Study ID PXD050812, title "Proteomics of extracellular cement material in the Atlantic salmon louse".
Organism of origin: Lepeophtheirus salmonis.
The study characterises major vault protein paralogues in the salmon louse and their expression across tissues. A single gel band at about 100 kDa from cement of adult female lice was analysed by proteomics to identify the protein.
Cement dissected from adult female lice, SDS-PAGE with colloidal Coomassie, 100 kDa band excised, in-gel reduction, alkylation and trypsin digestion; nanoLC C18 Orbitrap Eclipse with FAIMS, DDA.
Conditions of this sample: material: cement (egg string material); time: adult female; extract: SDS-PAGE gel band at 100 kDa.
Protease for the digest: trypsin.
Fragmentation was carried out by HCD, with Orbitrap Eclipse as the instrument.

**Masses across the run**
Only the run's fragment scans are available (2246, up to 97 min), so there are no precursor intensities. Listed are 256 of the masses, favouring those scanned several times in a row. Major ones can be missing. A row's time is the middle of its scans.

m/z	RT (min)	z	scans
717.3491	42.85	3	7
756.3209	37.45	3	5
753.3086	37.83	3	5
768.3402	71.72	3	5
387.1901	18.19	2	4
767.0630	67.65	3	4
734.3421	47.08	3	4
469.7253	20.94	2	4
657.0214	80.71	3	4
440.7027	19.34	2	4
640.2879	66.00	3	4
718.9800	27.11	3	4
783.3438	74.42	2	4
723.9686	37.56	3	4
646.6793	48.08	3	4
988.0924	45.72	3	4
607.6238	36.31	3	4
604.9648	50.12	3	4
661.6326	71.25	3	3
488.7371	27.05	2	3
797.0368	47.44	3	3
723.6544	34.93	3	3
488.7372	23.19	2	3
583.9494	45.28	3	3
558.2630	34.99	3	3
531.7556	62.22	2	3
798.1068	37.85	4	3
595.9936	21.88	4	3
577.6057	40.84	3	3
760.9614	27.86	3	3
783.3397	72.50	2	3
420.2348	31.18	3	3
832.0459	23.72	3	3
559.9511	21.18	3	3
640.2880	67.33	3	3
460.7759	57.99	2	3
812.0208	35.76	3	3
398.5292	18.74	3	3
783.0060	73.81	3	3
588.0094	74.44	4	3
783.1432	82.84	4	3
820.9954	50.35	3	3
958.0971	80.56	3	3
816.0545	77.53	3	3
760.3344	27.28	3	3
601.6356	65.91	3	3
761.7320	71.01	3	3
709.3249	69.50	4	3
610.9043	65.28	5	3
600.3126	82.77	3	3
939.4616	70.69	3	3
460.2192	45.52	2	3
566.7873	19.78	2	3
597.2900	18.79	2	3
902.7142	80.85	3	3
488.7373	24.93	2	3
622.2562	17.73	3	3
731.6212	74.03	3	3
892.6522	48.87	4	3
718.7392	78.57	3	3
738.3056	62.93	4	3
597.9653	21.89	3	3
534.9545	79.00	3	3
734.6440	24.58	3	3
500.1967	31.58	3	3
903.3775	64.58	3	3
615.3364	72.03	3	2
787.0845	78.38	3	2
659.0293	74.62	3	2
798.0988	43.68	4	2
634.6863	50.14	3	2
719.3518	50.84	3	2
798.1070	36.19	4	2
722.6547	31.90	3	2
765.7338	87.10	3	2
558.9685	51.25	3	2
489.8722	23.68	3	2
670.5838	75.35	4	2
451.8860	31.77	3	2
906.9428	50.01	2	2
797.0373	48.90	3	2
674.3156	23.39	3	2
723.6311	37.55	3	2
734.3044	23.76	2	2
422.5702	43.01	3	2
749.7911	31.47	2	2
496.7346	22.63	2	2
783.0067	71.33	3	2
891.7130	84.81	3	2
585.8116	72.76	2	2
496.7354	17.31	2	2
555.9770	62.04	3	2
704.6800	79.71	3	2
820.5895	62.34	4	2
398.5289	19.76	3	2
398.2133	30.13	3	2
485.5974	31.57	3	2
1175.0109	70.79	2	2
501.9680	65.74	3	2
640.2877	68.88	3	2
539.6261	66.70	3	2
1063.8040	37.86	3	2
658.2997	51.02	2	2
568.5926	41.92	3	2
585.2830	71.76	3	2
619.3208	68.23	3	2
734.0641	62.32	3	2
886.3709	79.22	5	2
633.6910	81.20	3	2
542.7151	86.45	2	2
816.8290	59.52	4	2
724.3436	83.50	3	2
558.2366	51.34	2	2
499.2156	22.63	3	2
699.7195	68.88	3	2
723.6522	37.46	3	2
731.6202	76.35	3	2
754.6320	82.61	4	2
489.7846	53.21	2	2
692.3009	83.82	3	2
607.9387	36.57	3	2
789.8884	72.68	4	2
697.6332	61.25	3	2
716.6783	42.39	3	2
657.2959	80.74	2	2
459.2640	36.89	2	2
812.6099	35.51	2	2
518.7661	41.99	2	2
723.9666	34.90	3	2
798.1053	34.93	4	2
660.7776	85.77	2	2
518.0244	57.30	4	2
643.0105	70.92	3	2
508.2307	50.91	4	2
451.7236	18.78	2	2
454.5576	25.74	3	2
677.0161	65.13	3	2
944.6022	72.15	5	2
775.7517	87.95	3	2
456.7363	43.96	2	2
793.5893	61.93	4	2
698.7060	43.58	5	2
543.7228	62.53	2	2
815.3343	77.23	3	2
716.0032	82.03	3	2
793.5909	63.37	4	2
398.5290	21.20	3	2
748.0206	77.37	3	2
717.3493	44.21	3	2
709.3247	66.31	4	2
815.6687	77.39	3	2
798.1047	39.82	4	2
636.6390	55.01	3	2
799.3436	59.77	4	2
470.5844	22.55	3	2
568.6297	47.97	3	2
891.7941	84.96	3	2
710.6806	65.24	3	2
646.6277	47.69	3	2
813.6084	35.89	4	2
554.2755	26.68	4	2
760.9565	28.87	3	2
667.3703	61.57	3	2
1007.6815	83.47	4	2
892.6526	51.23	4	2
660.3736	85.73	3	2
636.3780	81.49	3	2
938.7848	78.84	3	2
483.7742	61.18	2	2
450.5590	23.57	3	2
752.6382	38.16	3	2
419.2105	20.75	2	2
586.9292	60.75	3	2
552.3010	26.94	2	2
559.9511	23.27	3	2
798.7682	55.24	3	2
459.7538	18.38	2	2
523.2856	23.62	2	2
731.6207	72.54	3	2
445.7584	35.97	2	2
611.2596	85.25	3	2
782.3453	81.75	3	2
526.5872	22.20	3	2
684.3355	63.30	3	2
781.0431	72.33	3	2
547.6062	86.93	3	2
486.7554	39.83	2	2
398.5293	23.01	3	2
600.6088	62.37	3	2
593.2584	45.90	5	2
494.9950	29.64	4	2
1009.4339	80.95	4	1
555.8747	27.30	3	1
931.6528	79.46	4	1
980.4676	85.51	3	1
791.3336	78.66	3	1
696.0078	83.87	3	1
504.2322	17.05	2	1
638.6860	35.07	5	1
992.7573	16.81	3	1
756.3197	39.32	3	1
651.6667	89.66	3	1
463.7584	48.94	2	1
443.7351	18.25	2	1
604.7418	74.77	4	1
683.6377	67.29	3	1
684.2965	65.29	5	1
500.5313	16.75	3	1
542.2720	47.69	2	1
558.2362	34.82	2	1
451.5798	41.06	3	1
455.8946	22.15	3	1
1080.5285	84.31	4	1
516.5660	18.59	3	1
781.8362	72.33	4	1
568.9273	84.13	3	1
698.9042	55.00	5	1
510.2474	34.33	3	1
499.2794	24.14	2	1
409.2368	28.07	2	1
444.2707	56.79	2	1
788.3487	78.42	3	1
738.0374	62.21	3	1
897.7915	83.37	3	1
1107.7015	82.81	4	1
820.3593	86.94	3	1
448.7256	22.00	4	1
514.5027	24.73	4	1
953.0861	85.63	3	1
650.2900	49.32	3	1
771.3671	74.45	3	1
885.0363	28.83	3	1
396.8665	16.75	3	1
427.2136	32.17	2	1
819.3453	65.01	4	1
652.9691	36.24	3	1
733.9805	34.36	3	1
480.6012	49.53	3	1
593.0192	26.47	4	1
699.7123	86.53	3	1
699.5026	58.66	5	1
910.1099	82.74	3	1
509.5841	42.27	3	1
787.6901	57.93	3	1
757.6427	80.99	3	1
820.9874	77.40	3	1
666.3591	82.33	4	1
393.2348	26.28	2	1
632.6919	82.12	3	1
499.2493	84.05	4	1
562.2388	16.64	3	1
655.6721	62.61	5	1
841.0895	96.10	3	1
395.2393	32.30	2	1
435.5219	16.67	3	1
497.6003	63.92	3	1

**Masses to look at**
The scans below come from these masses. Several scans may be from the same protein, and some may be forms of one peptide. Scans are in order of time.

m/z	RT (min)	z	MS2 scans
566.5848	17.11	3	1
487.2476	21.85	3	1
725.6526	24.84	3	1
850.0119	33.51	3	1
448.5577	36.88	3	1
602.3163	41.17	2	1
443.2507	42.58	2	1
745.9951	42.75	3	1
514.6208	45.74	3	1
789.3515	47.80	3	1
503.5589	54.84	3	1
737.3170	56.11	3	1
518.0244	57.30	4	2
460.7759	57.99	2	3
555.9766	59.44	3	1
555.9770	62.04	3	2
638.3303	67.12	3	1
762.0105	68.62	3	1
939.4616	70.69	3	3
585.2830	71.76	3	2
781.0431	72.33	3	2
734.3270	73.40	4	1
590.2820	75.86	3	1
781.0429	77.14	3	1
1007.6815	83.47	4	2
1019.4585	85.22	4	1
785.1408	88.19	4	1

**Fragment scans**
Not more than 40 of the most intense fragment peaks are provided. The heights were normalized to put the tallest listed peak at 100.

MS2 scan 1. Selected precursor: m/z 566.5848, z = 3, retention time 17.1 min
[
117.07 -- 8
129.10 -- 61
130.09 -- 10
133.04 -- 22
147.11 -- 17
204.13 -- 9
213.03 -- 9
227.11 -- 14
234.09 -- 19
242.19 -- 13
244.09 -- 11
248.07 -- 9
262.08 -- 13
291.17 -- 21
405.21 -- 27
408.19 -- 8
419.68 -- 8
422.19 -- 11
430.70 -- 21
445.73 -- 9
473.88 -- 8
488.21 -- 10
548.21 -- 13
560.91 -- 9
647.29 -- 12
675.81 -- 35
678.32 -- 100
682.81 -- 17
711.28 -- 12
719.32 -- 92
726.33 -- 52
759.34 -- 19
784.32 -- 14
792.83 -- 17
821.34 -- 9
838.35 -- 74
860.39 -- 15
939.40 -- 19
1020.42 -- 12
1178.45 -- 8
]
Candidate sequences:
* IKQDC[+57.0215]NTC[+57.0215]IC[+57.0215]NSGK | confident
From: hypothetical protein (LSAA_262, A0A817FCE1)
Matched peaks: y1 at 147.11, y2 at 204.13, y3 at 291.17, y4 at 405.21, y6 at 678.32, y7 at 838.35, y7^2 at 419.68, y8 at 939.40, y13^2 at 792.83, b2 at 242.19, b6 at 759.34, b7 at 860.39, b7^2 at 430.70, b8 at 1020.42, y1-H2O at 129.10, y1-NH3 at 130.09, y5-NH3 at 548.21, y13-NH3^2 at 784.32, b7-NH3^2 at 422.19, p-NH3^3 at 560.91, internal-TC[+57.0215]-CO at 234.09, internal-QD at 244.09, internal-TC[+57.0215] at 262.08, Imm-C(cam) at 133.04

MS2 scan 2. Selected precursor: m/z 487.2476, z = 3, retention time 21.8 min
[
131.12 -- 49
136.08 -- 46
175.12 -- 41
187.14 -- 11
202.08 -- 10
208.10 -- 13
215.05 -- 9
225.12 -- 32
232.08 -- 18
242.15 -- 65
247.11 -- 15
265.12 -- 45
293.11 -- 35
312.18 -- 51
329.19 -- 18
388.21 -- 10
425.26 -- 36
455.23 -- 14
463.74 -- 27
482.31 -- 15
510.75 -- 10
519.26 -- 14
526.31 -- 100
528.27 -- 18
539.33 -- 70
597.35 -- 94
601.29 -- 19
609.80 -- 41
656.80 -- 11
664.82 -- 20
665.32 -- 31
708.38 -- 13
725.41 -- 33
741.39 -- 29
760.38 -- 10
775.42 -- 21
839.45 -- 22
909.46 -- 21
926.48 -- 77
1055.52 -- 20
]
Candidate sequences:
* LQYESNQATIHR | confident
From: hypothetical protein (LSAA_262, A0A817FCE1)
Matched peaks: y1 at 175.12, y2 at 312.18, y3 at 425.26, y4 at 526.31, y5 at 597.35, y6 at 725.41, y7 at 839.45, y8 at 926.48, y8^2 at 463.74, y9 at 1055.52, y9^2 at 528.27, y10^2 at 609.80, b2 at 242.15, y6-NH3 at 708.38, y8-NH3 at 909.46, y8-NH3^2 at 455.23, y9-H2O^2 at 519.26, y10-NH3^2 at 601.29, y11-H2O^2 at 664.82, y11-NH3^2 at 665.32, b2-NH3 at 225.12, internal-SN at 202.08, internal-YE-CO at 265.12, internal-YE at 293.11, Imm-Y at 136.08

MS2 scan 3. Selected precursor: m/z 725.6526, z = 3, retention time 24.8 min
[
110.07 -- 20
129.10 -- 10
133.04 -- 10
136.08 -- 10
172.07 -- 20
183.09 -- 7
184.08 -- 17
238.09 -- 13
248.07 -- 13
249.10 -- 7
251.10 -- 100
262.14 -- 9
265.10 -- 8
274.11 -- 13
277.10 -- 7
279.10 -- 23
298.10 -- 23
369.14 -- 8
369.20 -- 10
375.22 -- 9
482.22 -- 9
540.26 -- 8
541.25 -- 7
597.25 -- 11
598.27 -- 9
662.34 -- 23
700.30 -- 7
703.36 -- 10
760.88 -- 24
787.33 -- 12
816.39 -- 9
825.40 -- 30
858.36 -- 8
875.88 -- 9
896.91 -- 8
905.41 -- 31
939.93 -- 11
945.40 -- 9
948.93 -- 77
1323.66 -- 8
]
Candidate sequences:
* DYSC[+57.0215]EDTNDEKKDSILDK | probable
From: hypothetical protein (LSAA_262, A0A817FCE1)
Matched peaks: y2 at 262.14, y3 at 375.22, y12^2 at 703.36, y13^2 at 760.88, y14^2 at 825.40, y15^2 at 905.41, y16^2 at 948.93, b2 at 279.10, y1-H2O at 129.10, y14-H2O^2 at 816.39, y15-NH3^2 at 896.91, y16-H2O^2 at 939.93, a2 at 251.10, internal-SC[+57.0215] at 248.07, Imm-C(cam) at 133.04, Imm-Y at 136.08

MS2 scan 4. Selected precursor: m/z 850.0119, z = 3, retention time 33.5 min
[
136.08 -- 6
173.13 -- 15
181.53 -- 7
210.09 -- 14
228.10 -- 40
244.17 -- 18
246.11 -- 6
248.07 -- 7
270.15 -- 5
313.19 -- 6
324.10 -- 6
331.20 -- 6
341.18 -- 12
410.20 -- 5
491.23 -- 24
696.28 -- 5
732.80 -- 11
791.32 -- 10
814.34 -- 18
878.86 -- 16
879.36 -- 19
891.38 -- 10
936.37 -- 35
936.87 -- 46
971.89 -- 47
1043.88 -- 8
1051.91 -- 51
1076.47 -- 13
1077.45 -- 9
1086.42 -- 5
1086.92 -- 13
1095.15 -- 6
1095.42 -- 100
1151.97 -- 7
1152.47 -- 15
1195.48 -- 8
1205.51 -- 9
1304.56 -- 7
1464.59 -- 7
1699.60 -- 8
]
Candidate sequences:
* ASSLSC[+57.0215]ADEYC[+57.0215]VEGC[+57.0215]RPDSC[+57.0215]PK | confident
From: hypothetical protein (LSAA_262, A0A817FCE1)
Matched peaks: y2 at 244.17, y4 at 491.23, y9 at 1076.47, y10 at 1205.51, y11 at 1304.56, y12 at 1464.59, y12^2 at 732.80, y13^2 at 814.34, y14^2 at 878.86, y15^2 at 936.37, y17^2 at 1051.91, y18^2 at 1095.42, y19^2 at 1151.97, y20^2 at 1195.48, b3 at 246.11, b17^2 at 971.89, y18-H2O^2 at 1086.42, y18-NH3^2 at 1086.92, b3-H2O at 228.10, b4-H2O at 341.18, internal-SC[+57.0215] at 248.07, internal-YC[+57.0215] at 324.10, Imm-Y at 136.08, y14^2 iso1 at 879.36, y15^2 iso1 at 936.87, y19^2 iso1 at 1152.47

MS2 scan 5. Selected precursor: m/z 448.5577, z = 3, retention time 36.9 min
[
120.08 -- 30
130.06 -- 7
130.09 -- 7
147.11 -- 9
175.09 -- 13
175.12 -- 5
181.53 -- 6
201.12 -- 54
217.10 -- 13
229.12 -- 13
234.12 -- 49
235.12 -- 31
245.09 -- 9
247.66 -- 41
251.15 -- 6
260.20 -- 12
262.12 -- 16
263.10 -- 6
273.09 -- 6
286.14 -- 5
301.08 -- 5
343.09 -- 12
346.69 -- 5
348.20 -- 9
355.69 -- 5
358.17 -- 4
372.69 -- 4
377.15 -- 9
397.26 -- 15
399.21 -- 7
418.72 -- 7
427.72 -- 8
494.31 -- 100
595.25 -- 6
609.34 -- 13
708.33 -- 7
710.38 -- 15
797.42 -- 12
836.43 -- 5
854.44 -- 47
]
Candidate sequences:
* NFDLGSTDPHIK | confident
From: hypothetical protein (LSAA_262, A0A817FCE1)
Matched peaks: y1 at 147.11, y2 at 260.20, y3 at 397.26, y4 at 494.31, y4^2 at 247.66, y5 at 609.34, y6 at 710.38, y6^2 at 355.69, y7 at 797.42, y7^2 at 399.21, y8 at 854.44, y8^2 at 427.72, b2 at 262.12, b3 at 377.15, y1-NH3 at 130.09, y6-H2O^2 at 346.69, y8-H2O at 836.43, y8-H2O^2 at 418.72, b2-NH3 at 245.09, a2 at 234.12, internal-DL-CO at 201.12, internal-DL at 229.12, internal-PH at 235.12, internal-HI at 251.15, internal-FD at 263.10, internal-DLG at 286.14, internal-PHI at 348.20, Imm-F at 120.08

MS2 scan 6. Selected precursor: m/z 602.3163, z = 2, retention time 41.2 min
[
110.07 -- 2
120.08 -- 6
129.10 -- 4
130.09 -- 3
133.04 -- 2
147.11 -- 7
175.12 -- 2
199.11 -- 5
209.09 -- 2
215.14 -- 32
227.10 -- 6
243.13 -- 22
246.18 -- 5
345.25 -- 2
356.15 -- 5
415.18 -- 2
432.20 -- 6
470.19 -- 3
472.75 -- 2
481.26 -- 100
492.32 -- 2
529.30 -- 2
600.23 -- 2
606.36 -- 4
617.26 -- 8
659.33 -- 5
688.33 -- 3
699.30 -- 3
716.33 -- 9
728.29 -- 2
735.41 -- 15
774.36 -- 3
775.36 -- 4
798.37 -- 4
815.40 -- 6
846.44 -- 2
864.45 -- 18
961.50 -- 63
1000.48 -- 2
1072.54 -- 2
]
Candidate sequences:
* IEPEENFVVK | confident
From: hypothetical protein (LSAA_262, A0A817FCE1)
Matched peaks: y1 at 147.11, y2 at 246.18, y3 at 345.25, y4 at 492.32, y5 at 606.36, y6 at 735.41, y7 at 864.45, y8 at 961.50, y8^2 at 481.26, b2 at 243.13, y1-H2O at 129.10, y1-NH3 at 130.09, y7-H2O at 846.44, y8-NH3^2 at 472.75, y9-H2O at 1072.54, a2 at 215.14, internal-EP-CO at 199.11, internal-EP-H2O at 209.09, internal-EP at 227.10, internal-EPE at 356.15, internal-PEEN at 470.19, internal-PEENF at 617.26, internal-PEENFV at 716.33, Imm-F at 120.08

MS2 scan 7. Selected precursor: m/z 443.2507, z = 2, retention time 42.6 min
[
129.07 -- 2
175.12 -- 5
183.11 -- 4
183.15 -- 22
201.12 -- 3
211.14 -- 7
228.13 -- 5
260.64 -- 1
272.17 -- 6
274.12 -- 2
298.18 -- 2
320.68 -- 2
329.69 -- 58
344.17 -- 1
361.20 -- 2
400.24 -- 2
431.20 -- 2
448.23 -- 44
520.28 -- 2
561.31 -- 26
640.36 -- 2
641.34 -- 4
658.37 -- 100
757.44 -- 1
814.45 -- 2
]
Candidate sequences:
* AGVPISWR | confident
From: hypothetical protein (LSAA_262, A0A817FCE1)
Matched peaks: y1 at 175.12, y2 at 361.20, y3 at 448.23, y4 at 561.31, y5 at 658.37, y5^2 at 329.69, y6 at 757.44, y7 at 814.45, b2 at 129.07, b3 at 228.13, y2-NH3 at 344.17, y3-NH3 at 431.20, y5-H2O at 640.36, y5-NH3 at 641.34, y5-H2O^2 at 320.68, internal-IS-H2O at 183.11, internal-PI-CO at 183.15, internal-IS at 201.12, internal-PI at 211.14, internal-SW at 274.12, internal-PIS at 298.18

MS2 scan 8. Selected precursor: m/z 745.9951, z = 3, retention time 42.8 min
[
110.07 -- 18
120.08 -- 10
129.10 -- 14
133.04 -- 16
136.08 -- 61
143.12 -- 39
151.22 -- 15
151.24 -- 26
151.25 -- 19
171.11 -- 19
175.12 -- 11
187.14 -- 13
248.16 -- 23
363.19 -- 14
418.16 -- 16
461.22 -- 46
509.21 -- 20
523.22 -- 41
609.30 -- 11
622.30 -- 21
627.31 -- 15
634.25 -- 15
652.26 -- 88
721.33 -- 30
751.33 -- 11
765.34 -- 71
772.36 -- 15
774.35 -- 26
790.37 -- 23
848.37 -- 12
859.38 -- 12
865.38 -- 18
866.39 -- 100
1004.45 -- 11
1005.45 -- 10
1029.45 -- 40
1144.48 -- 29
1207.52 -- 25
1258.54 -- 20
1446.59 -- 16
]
Candidate sequences:
* AVGSSGPAYSTNDYTIEC[+57.0215]DTK | confident
From: hypothetical protein (LSAA_262, A0A817FCE1)
Matched peaks: y2 at 248.16, y3 at 363.19, y4 at 523.22, y5 at 652.26, y6 at 765.34, y7 at 866.39, y8 at 1029.45, y9 at 1144.48, y12 at 1446.59, b2 at 171.11, b8 at 627.31, b9 at 790.37, b13 at 1207.52, y1-H2O at 129.10, y5-H2O at 634.25, y7-H2O at 848.37, b8-H2O at 609.30, b9-H2O at 772.36, a2 at 143.12, internal-STND at 418.16, Imm-C(cam) at 133.04, Imm-Y at 136.08

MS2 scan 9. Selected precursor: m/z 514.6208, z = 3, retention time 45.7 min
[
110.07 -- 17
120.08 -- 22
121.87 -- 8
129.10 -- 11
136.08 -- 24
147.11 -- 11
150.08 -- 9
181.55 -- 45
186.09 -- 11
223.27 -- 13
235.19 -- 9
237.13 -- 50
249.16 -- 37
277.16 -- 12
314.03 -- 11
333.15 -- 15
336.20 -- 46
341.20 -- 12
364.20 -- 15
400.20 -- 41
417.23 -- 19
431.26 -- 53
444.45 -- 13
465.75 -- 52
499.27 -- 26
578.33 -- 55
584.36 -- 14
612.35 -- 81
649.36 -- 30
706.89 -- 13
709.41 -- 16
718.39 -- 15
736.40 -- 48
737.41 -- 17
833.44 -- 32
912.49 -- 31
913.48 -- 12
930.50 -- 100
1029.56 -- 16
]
Candidate sequences:
* IYVHVPPSAFGQVK | confident
From: hypothetical protein (LSAA_262, A0A817FCE1)
Matched peaks: y1 at 147.11, y4 at 431.26, y5 at 578.33, y6 at 649.36, y7 at 736.40, y8 at 833.44, y8^2 at 417.23, y9 at 930.50, y9^2 at 465.75, y10 at 1029.56, b2 at 277.16, b5 at 612.35, b6 at 709.41, y1-H2O at 129.10, y7-H2O at 718.39, y9-H2O at 912.49, y9-NH3 at 913.48, a2 at 249.16, a5 at 584.36, internal-GQ at 186.09, internal-VH at 237.13, internal-FGQ at 333.15, internal-VHV at 336.20, internal-YVH at 400.20, internal-YVHV at 499.27, Imm-H at 110.07, Imm-F at 120.08, Imm-Y at 136.08

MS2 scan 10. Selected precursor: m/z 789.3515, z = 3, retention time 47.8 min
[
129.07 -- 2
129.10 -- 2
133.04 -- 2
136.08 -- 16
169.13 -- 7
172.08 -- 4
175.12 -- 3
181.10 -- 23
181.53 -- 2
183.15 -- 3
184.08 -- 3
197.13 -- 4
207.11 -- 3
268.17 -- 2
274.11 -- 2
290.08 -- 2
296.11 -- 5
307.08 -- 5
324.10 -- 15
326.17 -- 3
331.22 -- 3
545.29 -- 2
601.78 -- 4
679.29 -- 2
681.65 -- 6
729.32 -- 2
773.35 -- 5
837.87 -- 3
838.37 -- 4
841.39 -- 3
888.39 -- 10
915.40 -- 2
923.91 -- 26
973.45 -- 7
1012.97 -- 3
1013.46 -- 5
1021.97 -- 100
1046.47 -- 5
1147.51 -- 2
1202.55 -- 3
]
Candidate sequences:
* YC[+57.0215]PVATEVEDEC[+57.0215]ELNPERR | confident
From: hypothetical protein (LSAA_262, A0A817FCE1)
Matched peaks: y1 at 175.12, y2 at 331.22, y9 at 1202.55, y9^2 at 601.78, y12^2 at 773.35, y13^2 at 837.87, y14^2 at 888.39, y15^2 at 923.91, y16^2 at 973.45, y17^2 at 1021.97, y17^3 at 681.65, b2 at 324.10, y15-NH3^2 at 915.40, y17-H2O^2 at 1012.97, y17-NH3^2 at 1013.46, a2 at 296.11, internal-PV-CO at 169.13, internal-PV at 197.13, internal-PVA at 268.17, internal-EC[+57.0215] at 290.08, Imm-C(cam) at 133.04, Imm-Y at 136.08, y13^2 iso1 at 838.37

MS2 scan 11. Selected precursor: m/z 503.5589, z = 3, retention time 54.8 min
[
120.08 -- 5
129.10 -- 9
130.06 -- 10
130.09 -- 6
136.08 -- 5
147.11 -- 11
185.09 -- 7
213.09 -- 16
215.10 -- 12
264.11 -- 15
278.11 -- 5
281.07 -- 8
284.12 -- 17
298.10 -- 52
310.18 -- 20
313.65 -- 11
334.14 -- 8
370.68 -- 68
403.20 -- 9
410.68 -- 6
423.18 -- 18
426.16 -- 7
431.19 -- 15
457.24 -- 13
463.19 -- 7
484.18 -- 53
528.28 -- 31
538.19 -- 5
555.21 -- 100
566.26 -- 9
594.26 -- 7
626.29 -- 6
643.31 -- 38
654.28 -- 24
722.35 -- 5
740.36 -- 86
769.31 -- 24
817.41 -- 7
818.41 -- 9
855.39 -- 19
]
Candidate sequences:
* C[+57.0215]HWAVDPDAFYK | confident
From: hypothetical protein (LSAA_262, A0A817FCE1)
Matched peaks: y1 at 147.11, y2 at 310.18, y3 at 457.24, y4 at 528.28, y5 at 643.31, y6 at 740.36, y6^2 at 370.68, y7 at 855.39, b2 at 298.10, b3 at 484.18, b4 at 555.21, b4^2 at 278.11, b5 at 654.28, b6 at 769.31, y1-H2O at 129.10, y1-NH3 at 130.09, y5-NH3 at 626.29, y5-NH3^2 at 313.65, y6-H2O at 722.35, internal-DP-CO at 185.09, internal-DP at 213.09, internal-VD at 215.10, internal-PDA at 284.12, internal-DAF at 334.14, internal-PDAF at 431.19, internal-PDAFY at 594.26, Imm-F at 120.08, Imm-Y at 136.08

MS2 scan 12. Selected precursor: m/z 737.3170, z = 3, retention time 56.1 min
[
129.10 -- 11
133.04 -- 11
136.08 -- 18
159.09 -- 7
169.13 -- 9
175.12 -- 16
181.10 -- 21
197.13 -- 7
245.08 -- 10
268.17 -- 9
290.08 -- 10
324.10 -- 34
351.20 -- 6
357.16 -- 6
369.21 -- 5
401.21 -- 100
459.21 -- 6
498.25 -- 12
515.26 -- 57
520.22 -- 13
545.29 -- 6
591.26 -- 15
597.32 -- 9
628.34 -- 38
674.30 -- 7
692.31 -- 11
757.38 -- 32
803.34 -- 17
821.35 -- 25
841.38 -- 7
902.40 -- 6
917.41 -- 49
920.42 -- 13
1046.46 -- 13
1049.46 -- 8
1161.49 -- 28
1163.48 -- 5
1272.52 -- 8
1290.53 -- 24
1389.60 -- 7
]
Compared with scan 10, this peptide measures about 156.10 Da lighter. Recurring here: scan 10's b2 and y1. Moved by the same mass: scan 10's y9 to 1046.46 (y8 here).
Candidate sequences:
* YC[+57.0215]PVATEVEDEC[+57.0215]ELNPER | confident
From: hypothetical protein (LSAA_262, A0A817FCE1)
Matched peaks: y1 at 175.12, y3 at 401.21, y4 at 515.26, y5 at 628.34, y6 at 757.38, y7 at 917.41, y7^2 at 459.21, y8 at 1046.46, y9 at 1161.49, y10 at 1290.53, y11 at 1389.60, b2 at 324.10, b4 at 520.22, b5 at 591.26, b6 at 692.31, b7 at 821.35, b8 at 920.42, b9 at 1049.46, y10-H2O at 1272.52, b6-H2O at 674.30, b7-H2O at 803.34, b8-H2O at 902.40, internal-PV-CO at 169.13, internal-PV at 197.13, internal-ED at 245.08, internal-PVA at 268.17, internal-EC[+57.0215] at 290.08, internal-C[+57.0215]PV at 357.16, internal-PVAT at 369.21, internal-PVATEV at 597.32, Imm-C(cam) at 133.04, Imm-Y at 136.08

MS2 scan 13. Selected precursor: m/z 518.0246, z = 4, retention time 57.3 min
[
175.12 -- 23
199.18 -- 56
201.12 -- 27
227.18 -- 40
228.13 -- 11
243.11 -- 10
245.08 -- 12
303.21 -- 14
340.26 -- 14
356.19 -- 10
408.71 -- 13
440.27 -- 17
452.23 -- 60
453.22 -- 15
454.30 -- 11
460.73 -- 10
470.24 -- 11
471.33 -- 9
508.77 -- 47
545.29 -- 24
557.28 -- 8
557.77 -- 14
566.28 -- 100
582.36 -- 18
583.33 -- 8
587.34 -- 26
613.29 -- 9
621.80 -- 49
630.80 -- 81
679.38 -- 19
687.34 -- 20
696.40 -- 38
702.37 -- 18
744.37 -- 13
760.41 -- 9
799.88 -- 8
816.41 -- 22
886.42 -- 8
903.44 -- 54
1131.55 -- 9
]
Candidate sequences:
* IILNQNLEDLSNDFHKR | confident
From: hypothetical protein (LSAA_262, A0A817FCE1)
Matched peaks: y1 at 175.12, y2 at 303.21, y3 at 440.27, y4 at 587.34, y5 at 702.37, y6 at 816.41, y6^2 at 408.71, y7 at 903.44, y7^2 at 452.23, y8^2 at 508.77, y9 at 1131.55, y9^2 at 566.28, y10^2 at 630.80, y11^2 at 687.34, y12^2 at 744.37, b2 at 227.18, b3 at 340.26, b4 at 454.30, b5 at 582.36, b6 at 696.40, y7-NH3 at 886.42, y9-H2O^2 at 557.28, y9-NH3^2 at 557.77, y10-H2O^2 at 621.80, y13-NH3^2 at 799.88, b6-NH3 at 679.38, a2 at 199.18, internal-LS at 201.12, internal-LN at 228.13, internal-NQ at 243.11, internal-ED at 245.08, internal-LNQ at 356.19, internal-LNQN at 470.24

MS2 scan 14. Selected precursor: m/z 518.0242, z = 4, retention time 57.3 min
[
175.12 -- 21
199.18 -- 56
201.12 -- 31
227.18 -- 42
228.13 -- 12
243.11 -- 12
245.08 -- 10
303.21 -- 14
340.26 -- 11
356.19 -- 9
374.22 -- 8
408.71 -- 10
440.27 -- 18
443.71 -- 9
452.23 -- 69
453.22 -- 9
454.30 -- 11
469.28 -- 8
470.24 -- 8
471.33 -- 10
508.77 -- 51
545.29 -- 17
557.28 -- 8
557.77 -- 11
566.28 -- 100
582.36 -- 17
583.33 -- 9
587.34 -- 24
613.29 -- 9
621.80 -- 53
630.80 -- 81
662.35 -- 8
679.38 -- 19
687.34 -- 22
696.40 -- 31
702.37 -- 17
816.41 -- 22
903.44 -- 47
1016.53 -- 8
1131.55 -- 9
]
Same precursor as scan 13 and at about the same time. Recurring here: that scan's y6^2, y7, y7^2, y8^2, y9, y9^2, y10^2 and y11^2.
Candidate sequences:
* IILNQNLEDLSNDFHKR | confident
From: hypothetical protein (LSAA_262, A0A817FCE1)
Matched peaks: y1 at 175.12, y2 at 303.21, y3 at 440.27, y4 at 587.34, y5 at 702.37, y6 at 816.41, y6^2 at 408.71, y7 at 903.44, y7^2 at 452.23, y8 at 1016.53, y8^2 at 508.77, y9 at 1131.55, y9^2 at 566.28, y10^2 at 630.80, y11^2 at 687.34, b2 at 227.18, b3 at 340.26, b4 at 454.30, b5 at 582.36, b6 at 696.40, y7-NH3^2 at 443.71, y9-H2O^2 at 557.28, y9-NH3^2 at 557.77, y10-H2O^2 at 621.80, b6-NH3 at 679.38, a2 at 199.18, internal-LS at 201.12, internal-LN at 228.13, internal-NQ at 243.11, internal-ED at 245.08, internal-LNQ at 356.19, internal-ILNQ at 469.28, internal-LNQN at 470.24

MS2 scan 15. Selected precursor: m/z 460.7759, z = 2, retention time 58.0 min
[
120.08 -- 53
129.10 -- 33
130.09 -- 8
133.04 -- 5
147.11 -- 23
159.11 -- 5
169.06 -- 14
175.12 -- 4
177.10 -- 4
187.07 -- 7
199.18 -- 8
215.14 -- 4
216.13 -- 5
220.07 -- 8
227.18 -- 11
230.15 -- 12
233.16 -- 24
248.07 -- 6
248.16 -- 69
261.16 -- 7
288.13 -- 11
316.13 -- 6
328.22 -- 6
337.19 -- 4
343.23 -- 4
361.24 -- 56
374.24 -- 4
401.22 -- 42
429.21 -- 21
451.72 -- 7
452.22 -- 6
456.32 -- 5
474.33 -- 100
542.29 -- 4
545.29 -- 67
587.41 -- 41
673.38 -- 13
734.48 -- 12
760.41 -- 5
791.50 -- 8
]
Candidate sequences:
* EGFILLTK | confident
From: hypothetical protein (LSAA_262, A0A817FCE1)
Matched peaks: y1 at 147.11, y2 at 248.16, y3 at 361.24, y4 at 474.33, y5 at 587.41, y6 at 734.48, y7 at 791.50, b2 at 187.07, y1-H2O at 129.10, y1-NH3 at 130.09, y2-H2O at 230.15, y3-H2O at 343.23, y4-H2O at 456.32, b2-H2O at 169.06, b3-H2O at 316.13, b4-H2O at 429.21, b5-H2O at 542.29, internal-IL-CO at 199.18, internal-LT at 215.14, internal-IL at 227.18, internal-FI-CO at 233.16, internal-FI at 261.16, internal-LLT at 328.22, internal-FIL at 374.24, Imm-F at 120.08

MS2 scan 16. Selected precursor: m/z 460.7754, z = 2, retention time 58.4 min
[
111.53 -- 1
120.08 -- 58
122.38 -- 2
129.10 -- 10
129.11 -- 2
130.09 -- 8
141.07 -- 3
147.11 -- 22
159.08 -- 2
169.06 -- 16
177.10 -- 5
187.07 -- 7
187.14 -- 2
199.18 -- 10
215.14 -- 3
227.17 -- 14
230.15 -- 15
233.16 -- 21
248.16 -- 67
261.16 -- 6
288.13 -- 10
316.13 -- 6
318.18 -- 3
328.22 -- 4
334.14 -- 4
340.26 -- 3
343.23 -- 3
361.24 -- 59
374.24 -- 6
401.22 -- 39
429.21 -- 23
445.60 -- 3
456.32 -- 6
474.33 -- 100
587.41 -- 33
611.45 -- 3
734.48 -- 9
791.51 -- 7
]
Same precursor as scan 15 and at about the same time. The peaks in common include that scan's b2, y1, y2, y3, y4, y5, y6 and y7.
Candidate sequences:
* EGFILLTK | confident
From: hypothetical protein (LSAA_262, A0A817FCE1)
Matched peaks: y1 at 147.11, y2 at 248.16, y3 at 361.24, y4 at 474.33, y5 at 587.41, y6 at 734.48, y7 at 791.51, b2 at 187.07, b3 at 334.14, y1-H2O at 129.10, y1-NH3 at 130.09, y2-H2O at 230.15, y3-H2O at 343.23, y4-H2O at 456.32, b2-H2O at 169.06, b3-H2O at 316.13, b4-H2O at 429.21, a2 at 159.08, internal-LT-CO at 187.14, internal-IL-CO at 199.18, internal-LT at 215.14, internal-IL at 227.17, internal-FI-CO at 233.16, internal-FI at 261.16, internal-GFI at 318.18, internal-LLT at 328.22, internal-ILL at 340.26, internal-FIL at 374.24, Imm-F at 120.08

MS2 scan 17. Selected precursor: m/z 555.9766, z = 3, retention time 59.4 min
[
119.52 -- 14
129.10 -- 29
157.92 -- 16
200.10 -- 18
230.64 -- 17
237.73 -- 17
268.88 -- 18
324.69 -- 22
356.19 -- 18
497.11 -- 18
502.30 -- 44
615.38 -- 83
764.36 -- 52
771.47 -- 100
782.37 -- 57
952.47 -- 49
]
Candidate sequences:
* LTHLDDSLGVLNQIK | probable
From: hypothetical protein (LSAA_262, A0A817FCE1)
Matched peaks: y4 at 502.30, y5 at 615.38, y7 at 771.47, b7 at 782.37, b9 at 952.47, y1-H2O at 129.10, b7-H2O at 764.36, internal-LNQ at 356.19

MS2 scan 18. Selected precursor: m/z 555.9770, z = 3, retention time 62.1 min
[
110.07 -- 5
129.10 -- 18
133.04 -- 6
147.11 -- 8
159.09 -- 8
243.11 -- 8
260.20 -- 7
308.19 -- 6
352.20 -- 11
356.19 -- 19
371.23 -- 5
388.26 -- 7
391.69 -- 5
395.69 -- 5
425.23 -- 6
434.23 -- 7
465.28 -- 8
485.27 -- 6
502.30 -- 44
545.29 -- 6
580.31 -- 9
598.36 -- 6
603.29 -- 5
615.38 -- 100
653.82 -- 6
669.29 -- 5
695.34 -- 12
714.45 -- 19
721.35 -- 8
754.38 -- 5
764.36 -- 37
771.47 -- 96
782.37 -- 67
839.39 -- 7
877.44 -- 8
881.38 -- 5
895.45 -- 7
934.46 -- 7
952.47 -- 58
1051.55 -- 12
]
Same precursor as scan 17, but 3 min later. Recurring here: scan 17's b7, b9, y4, y5 and y7.
Candidate sequences:
* LTHLDDSLGVLNQIK | confident
From: hypothetical protein (LSAA_262, A0A817FCE1)
Matched peaks: y1 at 147.11, y2 at 260.20, y3 at 388.26, y4 at 502.30, y5 at 615.38, y5^2 at 308.19, y6 at 714.45, y7 at 771.47, b3 at 352.20, b4 at 465.28, b5 at 580.31, b6 at 695.34, b7 at 782.37, b7^2 at 391.69, b8 at 895.45, b9 at 952.47, b10 at 1051.55, y1-H2O at 129.10, y3-NH3 at 371.23, y4-NH3 at 485.27, y5-NH3 at 598.36, b7-H2O at 764.36, b8-H2O at 877.44, b9-H2O at 934.46, a7 at 754.38, internal-NQ at 243.11, internal-LNQ at 356.19, Imm-H at 110.07

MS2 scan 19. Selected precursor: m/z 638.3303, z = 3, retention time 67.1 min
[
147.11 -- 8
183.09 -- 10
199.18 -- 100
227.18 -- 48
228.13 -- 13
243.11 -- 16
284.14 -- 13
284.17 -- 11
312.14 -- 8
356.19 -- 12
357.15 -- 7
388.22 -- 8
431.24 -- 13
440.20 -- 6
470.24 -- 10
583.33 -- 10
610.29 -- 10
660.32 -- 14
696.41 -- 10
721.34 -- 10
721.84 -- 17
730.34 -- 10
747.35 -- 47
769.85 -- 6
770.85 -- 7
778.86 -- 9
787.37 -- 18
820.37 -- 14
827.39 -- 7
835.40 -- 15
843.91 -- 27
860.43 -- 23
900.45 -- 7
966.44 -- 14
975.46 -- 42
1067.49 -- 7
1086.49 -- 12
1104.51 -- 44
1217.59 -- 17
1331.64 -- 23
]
Against scan 14, the neutral mass is about 156.10 Da lighter. The peaks in common include that scan's b2 and b6. Moved by the same mass: scan 14's y2 to 147.11 (y1 here), y3 to 284.17 (y2 here), y4 to 431.24 (y3 here), y6 to 660.32 (y5 here), y7 to 747.35 (y6 here).
Candidate sequences:
* IILNQNLEDLSNDFHK | confident
From: hypothetical protein (LSAA_262, A0A817FCE1)
Matched peaks: y1 at 147.11, y2 at 284.17, y3 at 431.24, y5 at 660.32, y6 at 747.35, y7 at 860.43, y8 at 975.46, y9 at 1104.51, y10 at 1217.59, y11 at 1331.64, y12^2 at 730.34, y13^2 at 787.37, y14^2 at 843.91, y15^2 at 900.45, b2 at 227.18, b6 at 696.41, y9-H2O at 1086.49, y12-H2O^2 at 721.34, y12-NH3^2 at 721.84, y13-NH3^2 at 778.86, y14-NH3^2 at 835.40, a2 at 199.18, internal-LN at 228.13, internal-NQ at 243.11, internal-LNQ at 356.19, internal-NQN at 357.15, internal-LNQN at 470.24

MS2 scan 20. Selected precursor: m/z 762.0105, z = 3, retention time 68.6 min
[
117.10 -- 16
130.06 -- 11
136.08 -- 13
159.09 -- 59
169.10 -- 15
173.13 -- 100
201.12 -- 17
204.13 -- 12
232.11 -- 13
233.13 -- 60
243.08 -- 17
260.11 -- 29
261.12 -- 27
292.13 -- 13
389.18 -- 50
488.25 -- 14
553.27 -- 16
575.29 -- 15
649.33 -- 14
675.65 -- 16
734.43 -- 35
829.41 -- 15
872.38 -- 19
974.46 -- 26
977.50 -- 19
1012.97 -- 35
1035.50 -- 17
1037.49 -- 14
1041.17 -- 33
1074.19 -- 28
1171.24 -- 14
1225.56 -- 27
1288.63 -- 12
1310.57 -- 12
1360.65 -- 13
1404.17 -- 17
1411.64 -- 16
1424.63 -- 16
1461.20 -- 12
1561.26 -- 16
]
Candidate sequences:
* VC[+57.0215]PAIC[+57.0215]TAWGDSHYISFDGK | probable
From: hypothetical protein (LSAA_262, A0A817FCE1)
Matched peaks: y2 at 204.13, y5 at 553.27, y7 at 829.41, y11 at 1225.56, y12 at 1411.64, y15^2 at 872.38, y18^2 at 1012.97, y18^3 at 675.65, b2 at 260.11, y9-H2O at 1035.50, a2 at 232.11, Imm-Y at 136.08, Imm-W at 159.09

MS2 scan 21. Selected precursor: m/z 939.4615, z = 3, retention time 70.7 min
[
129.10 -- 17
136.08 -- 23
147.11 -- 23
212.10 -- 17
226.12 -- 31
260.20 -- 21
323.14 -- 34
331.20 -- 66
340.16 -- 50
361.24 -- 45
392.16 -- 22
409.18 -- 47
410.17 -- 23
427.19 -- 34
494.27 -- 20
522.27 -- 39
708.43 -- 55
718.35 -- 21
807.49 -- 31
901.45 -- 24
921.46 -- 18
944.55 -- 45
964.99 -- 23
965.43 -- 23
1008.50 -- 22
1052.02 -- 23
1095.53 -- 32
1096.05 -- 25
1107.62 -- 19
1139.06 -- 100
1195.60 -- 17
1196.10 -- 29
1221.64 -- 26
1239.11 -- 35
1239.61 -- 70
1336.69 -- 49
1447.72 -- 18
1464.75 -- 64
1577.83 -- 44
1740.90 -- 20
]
Candidate sequences:
* NPQSISSSSSTYLQDNYHVSFITIK | confident
From: hypothetical protein (LSAA_262, A0A817FCE1)
Matched peaks: y1 at 147.11, y2 at 260.20, y3 at 361.24, y6 at 708.43, y7 at 807.49, y8 at 944.55, y9 at 1107.62, y11 at 1336.69, y12 at 1464.75, y13 at 1577.83, y14 at 1740.90, y16^2 at 964.99, y17^2 at 1008.50, y18^2 at 1052.02, y19^2 at 1095.53, y20^2 at 1139.06, y21^2 at 1195.60, y22^2 at 1239.11, y24^3 at 901.45, b2 at 212.10, b3 at 340.16, b4 at 427.19, y1-H2O at 129.10, y12-NH3 at 1447.72, b3-NH3 at 323.14, b4-H2O at 409.18, b4-NH3 at 410.17, b5-H2O at 522.27, internal-PQ at 226.12, Imm-Y at 136.08, y21^2 iso1 at 1196.10, y22^2 iso1 at 1239.61

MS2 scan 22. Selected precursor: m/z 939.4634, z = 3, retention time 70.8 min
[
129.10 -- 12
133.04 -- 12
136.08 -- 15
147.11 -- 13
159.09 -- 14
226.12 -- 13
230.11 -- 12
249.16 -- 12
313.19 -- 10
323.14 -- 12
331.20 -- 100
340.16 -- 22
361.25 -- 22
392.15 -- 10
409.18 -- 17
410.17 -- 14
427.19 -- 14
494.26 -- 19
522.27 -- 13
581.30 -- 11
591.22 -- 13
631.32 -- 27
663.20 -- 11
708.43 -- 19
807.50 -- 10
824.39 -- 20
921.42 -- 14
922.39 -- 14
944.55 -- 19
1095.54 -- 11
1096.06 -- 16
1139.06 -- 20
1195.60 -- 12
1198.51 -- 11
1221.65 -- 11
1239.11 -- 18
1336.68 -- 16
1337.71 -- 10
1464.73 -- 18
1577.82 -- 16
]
Same precursor as scan 21 and at about the same time. Shared peaks include that scan's y8, y11, y12, y13, y19^2, y20^2, y21^2 and y22^2.
Candidate sequences:
* NPQSISSSSSTYLQDNYHVSFITIK | confident
From: hypothetical protein (LSAA_262, A0A817FCE1)
Matched peaks: y1 at 147.11, y3 at 361.25, y6 at 708.43, y7 at 807.50, y8 at 944.55, y10 at 1221.65, y11 at 1336.68, y12 at 1464.73, y13 at 1577.82, y19^2 at 1095.54, y20^2 at 1139.06, y21^2 at 1195.60, y22^2 at 1239.11, b3 at 340.16, b4 at 427.19, y1-H2O at 129.10, b3-NH3 at 323.14, b4-H2O at 409.18, b4-NH3 at 410.17, b5-H2O at 522.27, internal-PQ at 226.12, Imm-Y at 136.08

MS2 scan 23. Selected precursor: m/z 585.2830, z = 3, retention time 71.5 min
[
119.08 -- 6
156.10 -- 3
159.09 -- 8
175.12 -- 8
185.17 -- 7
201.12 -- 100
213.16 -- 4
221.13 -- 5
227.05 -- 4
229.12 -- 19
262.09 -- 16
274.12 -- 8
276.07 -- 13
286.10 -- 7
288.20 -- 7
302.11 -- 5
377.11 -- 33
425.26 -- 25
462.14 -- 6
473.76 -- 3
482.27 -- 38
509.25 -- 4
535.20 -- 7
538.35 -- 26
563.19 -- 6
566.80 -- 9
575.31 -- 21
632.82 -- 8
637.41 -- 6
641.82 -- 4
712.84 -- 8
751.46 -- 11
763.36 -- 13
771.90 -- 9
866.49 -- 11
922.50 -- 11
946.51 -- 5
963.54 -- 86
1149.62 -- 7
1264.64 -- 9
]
Candidate sequences:
* DITC[+57.0215]DWPDNVIHIR | confident
From: hypothetical protein (LSAA_262, A0A817FCE1)
Matched peaks: y1 at 175.12, y2 at 288.20, y3 at 425.26, y4 at 538.35, y5 at 637.41, y6 at 751.46, y7 at 866.49, y8 at 963.54, y8^2 at 482.27, y9 at 1149.62, y9^2 at 575.31, y10 at 1264.64, y10^2 at 632.82, y11^2 at 712.84, y12^2 at 763.36, y12^3 at 509.25, b2 at 229.12, y8-NH3 at 946.51, y8-NH3^2 at 473.76, y9-NH3^2 at 566.80, a2 at 201.12, internal-VI-CO at 185.17, internal-VI at 213.16, internal-TC[+57.0215] at 262.09, internal-DW-CO at 274.12, internal-C[+57.0215]D at 276.07, internal-DW at 302.11, internal-TC[+57.0215]D at 377.11, internal-C[+57.0215]DW at 462.14, internal-TC[+57.0215]DW at 563.19, Imm-W at 159.09

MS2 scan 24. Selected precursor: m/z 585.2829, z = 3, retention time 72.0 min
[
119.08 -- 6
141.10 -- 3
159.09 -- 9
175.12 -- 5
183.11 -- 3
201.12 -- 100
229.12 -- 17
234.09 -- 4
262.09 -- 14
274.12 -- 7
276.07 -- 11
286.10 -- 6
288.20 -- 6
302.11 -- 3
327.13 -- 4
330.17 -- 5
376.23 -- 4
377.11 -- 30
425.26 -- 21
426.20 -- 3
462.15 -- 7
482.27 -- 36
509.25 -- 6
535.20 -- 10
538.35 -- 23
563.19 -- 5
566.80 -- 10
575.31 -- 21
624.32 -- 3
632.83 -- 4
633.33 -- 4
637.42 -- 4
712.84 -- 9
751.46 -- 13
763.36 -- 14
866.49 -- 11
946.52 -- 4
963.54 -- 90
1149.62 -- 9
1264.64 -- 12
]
The same precursor as scan 23. Recurring here: that scan's y8^2, y9, y9^2, y10, y10^2, y11^2, y12^2 and y12^3.
Candidate sequences:
* DITC[+57.0215]DWPDNVIHIR | confident
From: hypothetical protein (LSAA_262, A0A817FCE1)
Matched peaks: y1 at 175.12, y2 at 288.20, y3 at 425.26, y4 at 538.35, y5 at 637.42, y6 at 751.46, y6^2 at 376.23, y7 at 866.49, y8 at 963.54, y8^2 at 482.27, y9 at 1149.62, y9^2 at 575.31, y10 at 1264.64, y10^2 at 632.83, y11^2 at 712.84, y12^2 at 763.36, y12^3 at 509.25, b2 at 229.12, b3 at 330.17, y8-NH3 at 946.52, y9-NH3^2 at 566.80, a2 at 201.12, internal-TC[+57.0215]-CO at 234.09, internal-TC[+57.0215] at 262.09, internal-DW-CO at 274.12, internal-C[+57.0215]D at 276.07, internal-DW at 302.11, internal-PDN at 327.13, internal-TC[+57.0215]D at 377.11, internal-PDNV at 426.20, internal-C[+57.0215]DW at 462.15, internal-TC[+57.0215]DW at 563.19, Imm-W at 159.09, y10^2 iso1 at 633.33

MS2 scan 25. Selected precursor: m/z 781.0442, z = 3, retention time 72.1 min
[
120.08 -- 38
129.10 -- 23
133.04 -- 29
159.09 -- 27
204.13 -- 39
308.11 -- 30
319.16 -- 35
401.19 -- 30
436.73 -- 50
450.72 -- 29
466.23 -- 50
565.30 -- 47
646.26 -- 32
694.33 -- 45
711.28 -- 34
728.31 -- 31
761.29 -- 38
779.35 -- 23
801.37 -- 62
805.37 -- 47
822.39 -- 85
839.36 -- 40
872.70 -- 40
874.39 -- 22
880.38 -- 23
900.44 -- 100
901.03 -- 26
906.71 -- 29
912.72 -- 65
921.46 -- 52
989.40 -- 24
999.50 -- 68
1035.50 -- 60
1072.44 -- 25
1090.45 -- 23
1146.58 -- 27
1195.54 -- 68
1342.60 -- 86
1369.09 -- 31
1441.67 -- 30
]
Candidate sequences:
* LTDDKNNVVFC[+57.0215]NVQEVFDGK | confident
From: hypothetical protein (LSAA_262, A0A817FCE1)
Matched peaks: y2 at 204.13, y3 at 319.16, y4 at 466.23, y5 at 565.30, y6 at 694.33, y7 at 822.39, y8 at 921.46, y9 at 1035.50, y10 at 1195.54, y11 at 1342.60, y12 at 1441.67, b7 at 801.37, b7^2 at 401.19, b8 at 900.44, b8^2 at 450.72, b9 at 999.50, b10 at 1146.58, y1-H2O at 129.10, y7-NH3 at 805.37, internal-FC[+57.0215] at 308.11, Imm-F at 120.08, Imm-C(cam) at 133.04

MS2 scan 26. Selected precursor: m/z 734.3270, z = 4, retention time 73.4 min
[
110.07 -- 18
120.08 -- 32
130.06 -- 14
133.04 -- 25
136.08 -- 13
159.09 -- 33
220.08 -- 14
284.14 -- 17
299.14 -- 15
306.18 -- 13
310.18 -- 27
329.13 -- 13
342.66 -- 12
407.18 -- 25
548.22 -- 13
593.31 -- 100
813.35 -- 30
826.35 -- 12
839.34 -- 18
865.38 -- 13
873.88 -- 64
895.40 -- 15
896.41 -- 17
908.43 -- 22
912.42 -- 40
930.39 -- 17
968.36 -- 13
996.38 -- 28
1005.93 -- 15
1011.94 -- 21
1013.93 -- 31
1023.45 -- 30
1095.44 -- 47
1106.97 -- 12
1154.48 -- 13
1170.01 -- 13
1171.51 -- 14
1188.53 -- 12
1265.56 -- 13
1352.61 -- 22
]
Candidate sequences:
* C[+57.0215]SVLHSEVFEPC[+57.0215]HSEIDWEPWYK | confident
From: hypothetical protein (LSAA_262, A0A817FCE1)
Matched peaks: y2 at 310.18, y4 at 593.31, y6 at 908.43, y7 at 1023.45, y10 at 1352.61, y13^2 at 873.88, y15^2 at 1011.94, y21^3 at 896.41, b5^2 at 299.14, b6^2 at 342.66, b7 at 813.35, b7^2 at 407.18, b8 at 912.42, b10 at 1188.53, b17^2 at 1013.93, b18^2 at 1106.97, y13-NH3^2 at 865.38, b3-H2O at 329.13, b14-H2O^2 at 826.35, a1 at 133.04, a2 at 220.08, internal-PW at 284.14, Imm-H at 110.07, Imm-F at 120.08, Imm-Y at 136.08, Imm-W at 159.09

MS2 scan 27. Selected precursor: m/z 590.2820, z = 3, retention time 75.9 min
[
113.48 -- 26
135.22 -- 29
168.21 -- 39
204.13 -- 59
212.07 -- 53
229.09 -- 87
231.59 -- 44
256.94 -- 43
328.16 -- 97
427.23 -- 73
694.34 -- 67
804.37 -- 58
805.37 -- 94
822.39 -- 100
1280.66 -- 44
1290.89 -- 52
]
Relative to scan 25, the neutral mass is about 572.29 Da lighter. Shared peaks include that scan's y2, y6 and y7.
Candidate sequences:
* NNVVFC[+57.0215]NVQEVFDGK | probable
From: hypothetical protein (LSAA_262, A0A817FCE1)
Matched peaks: y2 at 204.13, y6 at 694.34, y7 at 822.39, b2 at 229.09, b3 at 328.16, b4 at 427.23, y7-H2O at 804.37, y7-NH3 at 805.37, b2-NH3 at 212.07

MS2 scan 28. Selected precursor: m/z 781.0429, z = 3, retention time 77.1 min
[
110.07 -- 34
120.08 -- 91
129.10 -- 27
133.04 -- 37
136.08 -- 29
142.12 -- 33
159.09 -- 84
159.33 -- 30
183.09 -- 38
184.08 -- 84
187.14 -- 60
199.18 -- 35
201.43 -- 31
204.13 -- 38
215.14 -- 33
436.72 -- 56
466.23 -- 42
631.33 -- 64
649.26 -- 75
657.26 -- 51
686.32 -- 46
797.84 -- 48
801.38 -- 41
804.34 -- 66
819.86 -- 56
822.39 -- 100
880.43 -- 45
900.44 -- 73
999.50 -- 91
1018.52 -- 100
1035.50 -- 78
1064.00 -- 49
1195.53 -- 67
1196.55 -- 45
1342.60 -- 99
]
Same precursor as scan 25, but 5 min later. Recurring here: scan 25's b8, b9, y2, y4, y7, y9, y10 and y11.
Candidate sequences:
* LTDDKNNVVFC[+57.0215]NVQEVFDGK | probable
From: hypothetical protein (LSAA_262, A0A817FCE1)
Matched peaks: y2 at 204.13, y4 at 466.23, y7 at 822.39, y9 at 1035.50, y10 at 1195.53, y11 at 1342.60, y18^2 at 1064.00, b2 at 215.14, b8 at 900.44, b9 at 999.50, y1-H2O at 129.10, a2 at 187.14, Imm-F at 120.08, Imm-C(cam) at 133.04

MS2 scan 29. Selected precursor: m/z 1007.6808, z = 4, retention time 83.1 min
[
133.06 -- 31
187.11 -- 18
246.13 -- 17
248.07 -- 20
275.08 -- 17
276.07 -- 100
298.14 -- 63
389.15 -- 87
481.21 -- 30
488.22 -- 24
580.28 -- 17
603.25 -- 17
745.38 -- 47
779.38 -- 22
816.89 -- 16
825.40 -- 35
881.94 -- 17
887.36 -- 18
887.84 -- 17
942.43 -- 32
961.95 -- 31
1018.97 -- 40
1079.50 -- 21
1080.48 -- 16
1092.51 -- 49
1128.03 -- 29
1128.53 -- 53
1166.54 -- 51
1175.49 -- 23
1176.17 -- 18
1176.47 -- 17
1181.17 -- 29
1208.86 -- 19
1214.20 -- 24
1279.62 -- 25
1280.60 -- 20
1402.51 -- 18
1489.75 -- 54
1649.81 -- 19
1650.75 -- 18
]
Candidate sequences:
* DC[+57.0215]LVDIC[+57.0215]HC[+57.0215]NDQNEAFNC[+57.0215]LC[+57.0215]PILSHYAQVC[+57.0215]SSK | confident
From: hypothetical protein (LSAA_262, A0A817FCE1)
Matched peaks: y4 at 481.21, y5 at 580.28, y7 at 779.38, y9 at 1079.50, y10 at 1166.54, y11 at 1279.62, y13 at 1489.75, y13^2 at 745.38, y14 at 1649.81, y14^2 at 825.40, y15^2 at 881.94, y16^2 at 961.95, y17^2 at 1018.97, y18^2 at 1092.51, y19^2 at 1128.03, b2 at 276.07, b3 at 389.15, b4 at 488.22, b5 at 603.25, y14-NH3^2 at 816.89, a2 at 248.07, internal-C[+57.0215]N at 275.08, y19^2 iso1 at 1128.53

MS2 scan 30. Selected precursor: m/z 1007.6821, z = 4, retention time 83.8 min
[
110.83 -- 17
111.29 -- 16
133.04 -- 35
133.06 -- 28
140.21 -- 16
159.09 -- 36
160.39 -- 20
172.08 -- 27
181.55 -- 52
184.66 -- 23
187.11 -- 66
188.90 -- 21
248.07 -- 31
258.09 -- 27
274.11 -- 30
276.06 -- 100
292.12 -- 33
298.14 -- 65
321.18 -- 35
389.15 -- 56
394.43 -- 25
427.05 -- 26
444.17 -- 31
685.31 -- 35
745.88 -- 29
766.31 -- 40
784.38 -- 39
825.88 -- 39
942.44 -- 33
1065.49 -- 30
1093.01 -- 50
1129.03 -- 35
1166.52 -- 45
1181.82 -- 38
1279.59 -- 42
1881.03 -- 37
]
Same precursor as scan 29. Shared peaks include that scan's b2, b3 and y10.
Candidate sequences:
* DC[+57.0215]LVDIC[+57.0215]HC[+57.0215]NDQNEAFNC[+57.0215]LC[+57.0215]PILSHYAQVC[+57.0215]SSK | possible
From: hypothetical protein (LSAA_262, A0A817FCE1), if the peptide is right
Matched peaks: y3 at 321.18, y8 at 942.44, y10 at 1166.52, y11 at 1279.59, b2 at 276.06, b3 at 389.15, a2 at 248.07, Imm-C(cam) at 133.04

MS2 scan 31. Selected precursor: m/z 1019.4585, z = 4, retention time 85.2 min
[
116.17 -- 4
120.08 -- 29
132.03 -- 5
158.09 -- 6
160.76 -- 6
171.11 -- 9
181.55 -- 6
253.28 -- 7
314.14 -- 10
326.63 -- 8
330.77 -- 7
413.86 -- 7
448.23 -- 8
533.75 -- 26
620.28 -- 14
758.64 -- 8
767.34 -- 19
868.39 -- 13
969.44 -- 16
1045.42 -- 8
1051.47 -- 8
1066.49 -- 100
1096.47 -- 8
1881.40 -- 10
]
Candidate sequences:
* GLVQGLC[+57.0215]GNANEDEEDDFRGPSGITETFPTTFGDSWR | possible
From: hypothetical protein (LSAA_262, A0A817FCE1), if the peptide is right
Matched peaks: y3 at 448.23, y5 at 620.28, y6 at 767.34, y7 at 868.39, y8 at 969.44, y9 at 1066.49, y9^2 at 533.75, b2 at 171.11, y1-NH3 at 158.09, Imm-F at 120.08

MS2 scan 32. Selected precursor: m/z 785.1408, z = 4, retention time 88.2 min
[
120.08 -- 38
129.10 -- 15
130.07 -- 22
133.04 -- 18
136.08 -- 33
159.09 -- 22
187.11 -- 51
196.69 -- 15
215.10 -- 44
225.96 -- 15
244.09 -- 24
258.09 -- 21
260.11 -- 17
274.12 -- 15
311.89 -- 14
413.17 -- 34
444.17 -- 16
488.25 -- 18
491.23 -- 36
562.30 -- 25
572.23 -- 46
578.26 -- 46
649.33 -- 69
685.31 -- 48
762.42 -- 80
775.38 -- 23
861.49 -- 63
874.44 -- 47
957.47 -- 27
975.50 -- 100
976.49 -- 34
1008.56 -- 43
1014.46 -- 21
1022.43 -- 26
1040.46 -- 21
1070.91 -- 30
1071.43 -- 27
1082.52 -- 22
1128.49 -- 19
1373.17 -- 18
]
Candidate sequences:
* IQRDDFVTPEGEIESVNEAFVLSWQTK | probable
From: hypothetical protein (LSAA_262, A0A817FCE1)
Matched peaks: y4 at 562.30, y5 at 649.33, y6 at 762.42, y7 at 861.49, y8 at 1008.56, b6 at 775.38, b7 at 874.44, b8 at 975.50, b8^2 at 488.25, y1-H2O at 129.10, b24-NH3^2 at 1373.17, internal-SV at 187.11, internal-NE at 244.09, internal-SW at 274.12, internal-PEGE at 413.17, Imm-F at 120.08, Imm-W at 159.09

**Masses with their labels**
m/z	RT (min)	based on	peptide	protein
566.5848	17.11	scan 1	IKQDC[+57.0215]NTC[+57.0215]IC[+57.0215]NSGK	hypothetical protein (A0A817FCE1)
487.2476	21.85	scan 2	LQYESNQATIHR	hypothetical protein (A0A817FCE1)
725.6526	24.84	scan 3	DYSC[+57.0215]EDTNDEKKDSILDK	hypothetical protein (A0A817FCE1)
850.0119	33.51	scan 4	ASSLSC[+57.0215]ADEYC[+57.0215]VEGC[+57.0215]RPDSC[+57.0215]PK	hypothetical protein (A0A817FCE1)
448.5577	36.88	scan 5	NFDLGSTDPHIK	hypothetical protein (A0A817FCE1)
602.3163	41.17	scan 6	IEPEENFVVK	hypothetical protein (A0A817FCE1)
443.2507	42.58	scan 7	AGVPISWR	hypothetical protein (A0A817FCE1)
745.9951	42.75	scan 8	AVGSSGPAYSTNDYTIEC[+57.0215]DTK	hypothetical protein (A0A817FCE1)
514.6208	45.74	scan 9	IYVHVPPSAFGQVK	hypothetical protein (A0A817FCE1)
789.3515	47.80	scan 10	YC[+57.0215]PVATEVEDEC[+57.0215]ELNPERR	hypothetical protein (A0A817FCE1)
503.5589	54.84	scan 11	C[+57.0215]HWAVDPDAFYK	hypothetical protein (A0A817FCE1)
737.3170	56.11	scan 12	YC[+57.0215]PVATEVEDEC[+57.0215]ELNPER	hypothetical protein (A0A817FCE1)
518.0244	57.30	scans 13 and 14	IILNQNLEDLSNDFHKR	hypothetical protein (A0A817FCE1)
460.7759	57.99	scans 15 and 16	EGFILLTK	hypothetical protein (A0A817FCE1)
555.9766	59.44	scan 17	LTHLDDSLGVLNQIK	hypothetical protein (A0A817FCE1)
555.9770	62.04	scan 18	LTHLDDSLGVLNQIK	hypothetical protein (A0A817FCE1)
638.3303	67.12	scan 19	IILNQNLEDLSNDFHK	hypothetical protein (A0A817FCE1)
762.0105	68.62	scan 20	VC[+57.0215]PAIC[+57.0215]TAWGDSHYISFDGK	hypothetical protein (A0A817FCE1)
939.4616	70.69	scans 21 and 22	NPQSISSSSSTYLQDNYHVSFITIK	hypothetical protein (A0A817FCE1)
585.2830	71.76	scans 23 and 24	DITC[+57.0215]DWPDNVIHIR	hypothetical protein (A0A817FCE1)
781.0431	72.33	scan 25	LTDDKNNVVFC[+57.0215]NVQEVFDGK	hypothetical protein (A0A817FCE1)
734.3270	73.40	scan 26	C[+57.0215]SVLHSEVFEPC[+57.0215]HSEIDWEPWYK	hypothetical protein (A0A817FCE1)
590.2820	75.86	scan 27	NNVVFC[+57.0215]NVQEVFDGK	hypothetical protein (A0A817FCE1)
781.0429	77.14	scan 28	LTDDKNNVVFC[+57.0215]NVQEVFDGK	hypothetical protein (A0A817FCE1)
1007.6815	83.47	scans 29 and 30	DC[+57.0215]LVDIC[+57.0215]HC[+57.0215]NDQNEAFNC[+57.0215]LC[+57.0215]PILSHYAQVC[+57.0215]SSK	hypothetical protein (A0A817FCE1)
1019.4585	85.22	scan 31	GLVQGLC[+57.0215]GNANEDEEDDFRGPSGITETFPTTFGDSWR (uncertain)	hypothetical protein (A0A817FCE1), if the peptide is right
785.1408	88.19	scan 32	IQRDDFVTPEGEIESVNEAFVLSWQTK	hypothetical protein (A0A817FCE1)

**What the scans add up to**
- Scans 1, 2, 3, 4, 5, 6, 7, 8, 9, 10, 11, 12, 13, 14, 15, 16, 17, 18, 19, 20, 21, 22, 23, 24, 25, 26, 27, 28, 29 and 32: 24 peptides of hypothetical protein (LSAA_262, A0A817FCE1). These scans cover residues 511-535, 599-612, 621-647, 690-734, 910-917, 943-956, 963-982, 1038-1054, 1133-1151, 1158-1180, 1212-1219, 1254-1275, 1423-1443, 1530-1543, 1590-1601, 1700-1709, 1760-1806 and 1810-1827 of its 3767 residues. Scans 30 and 31 may belong here too.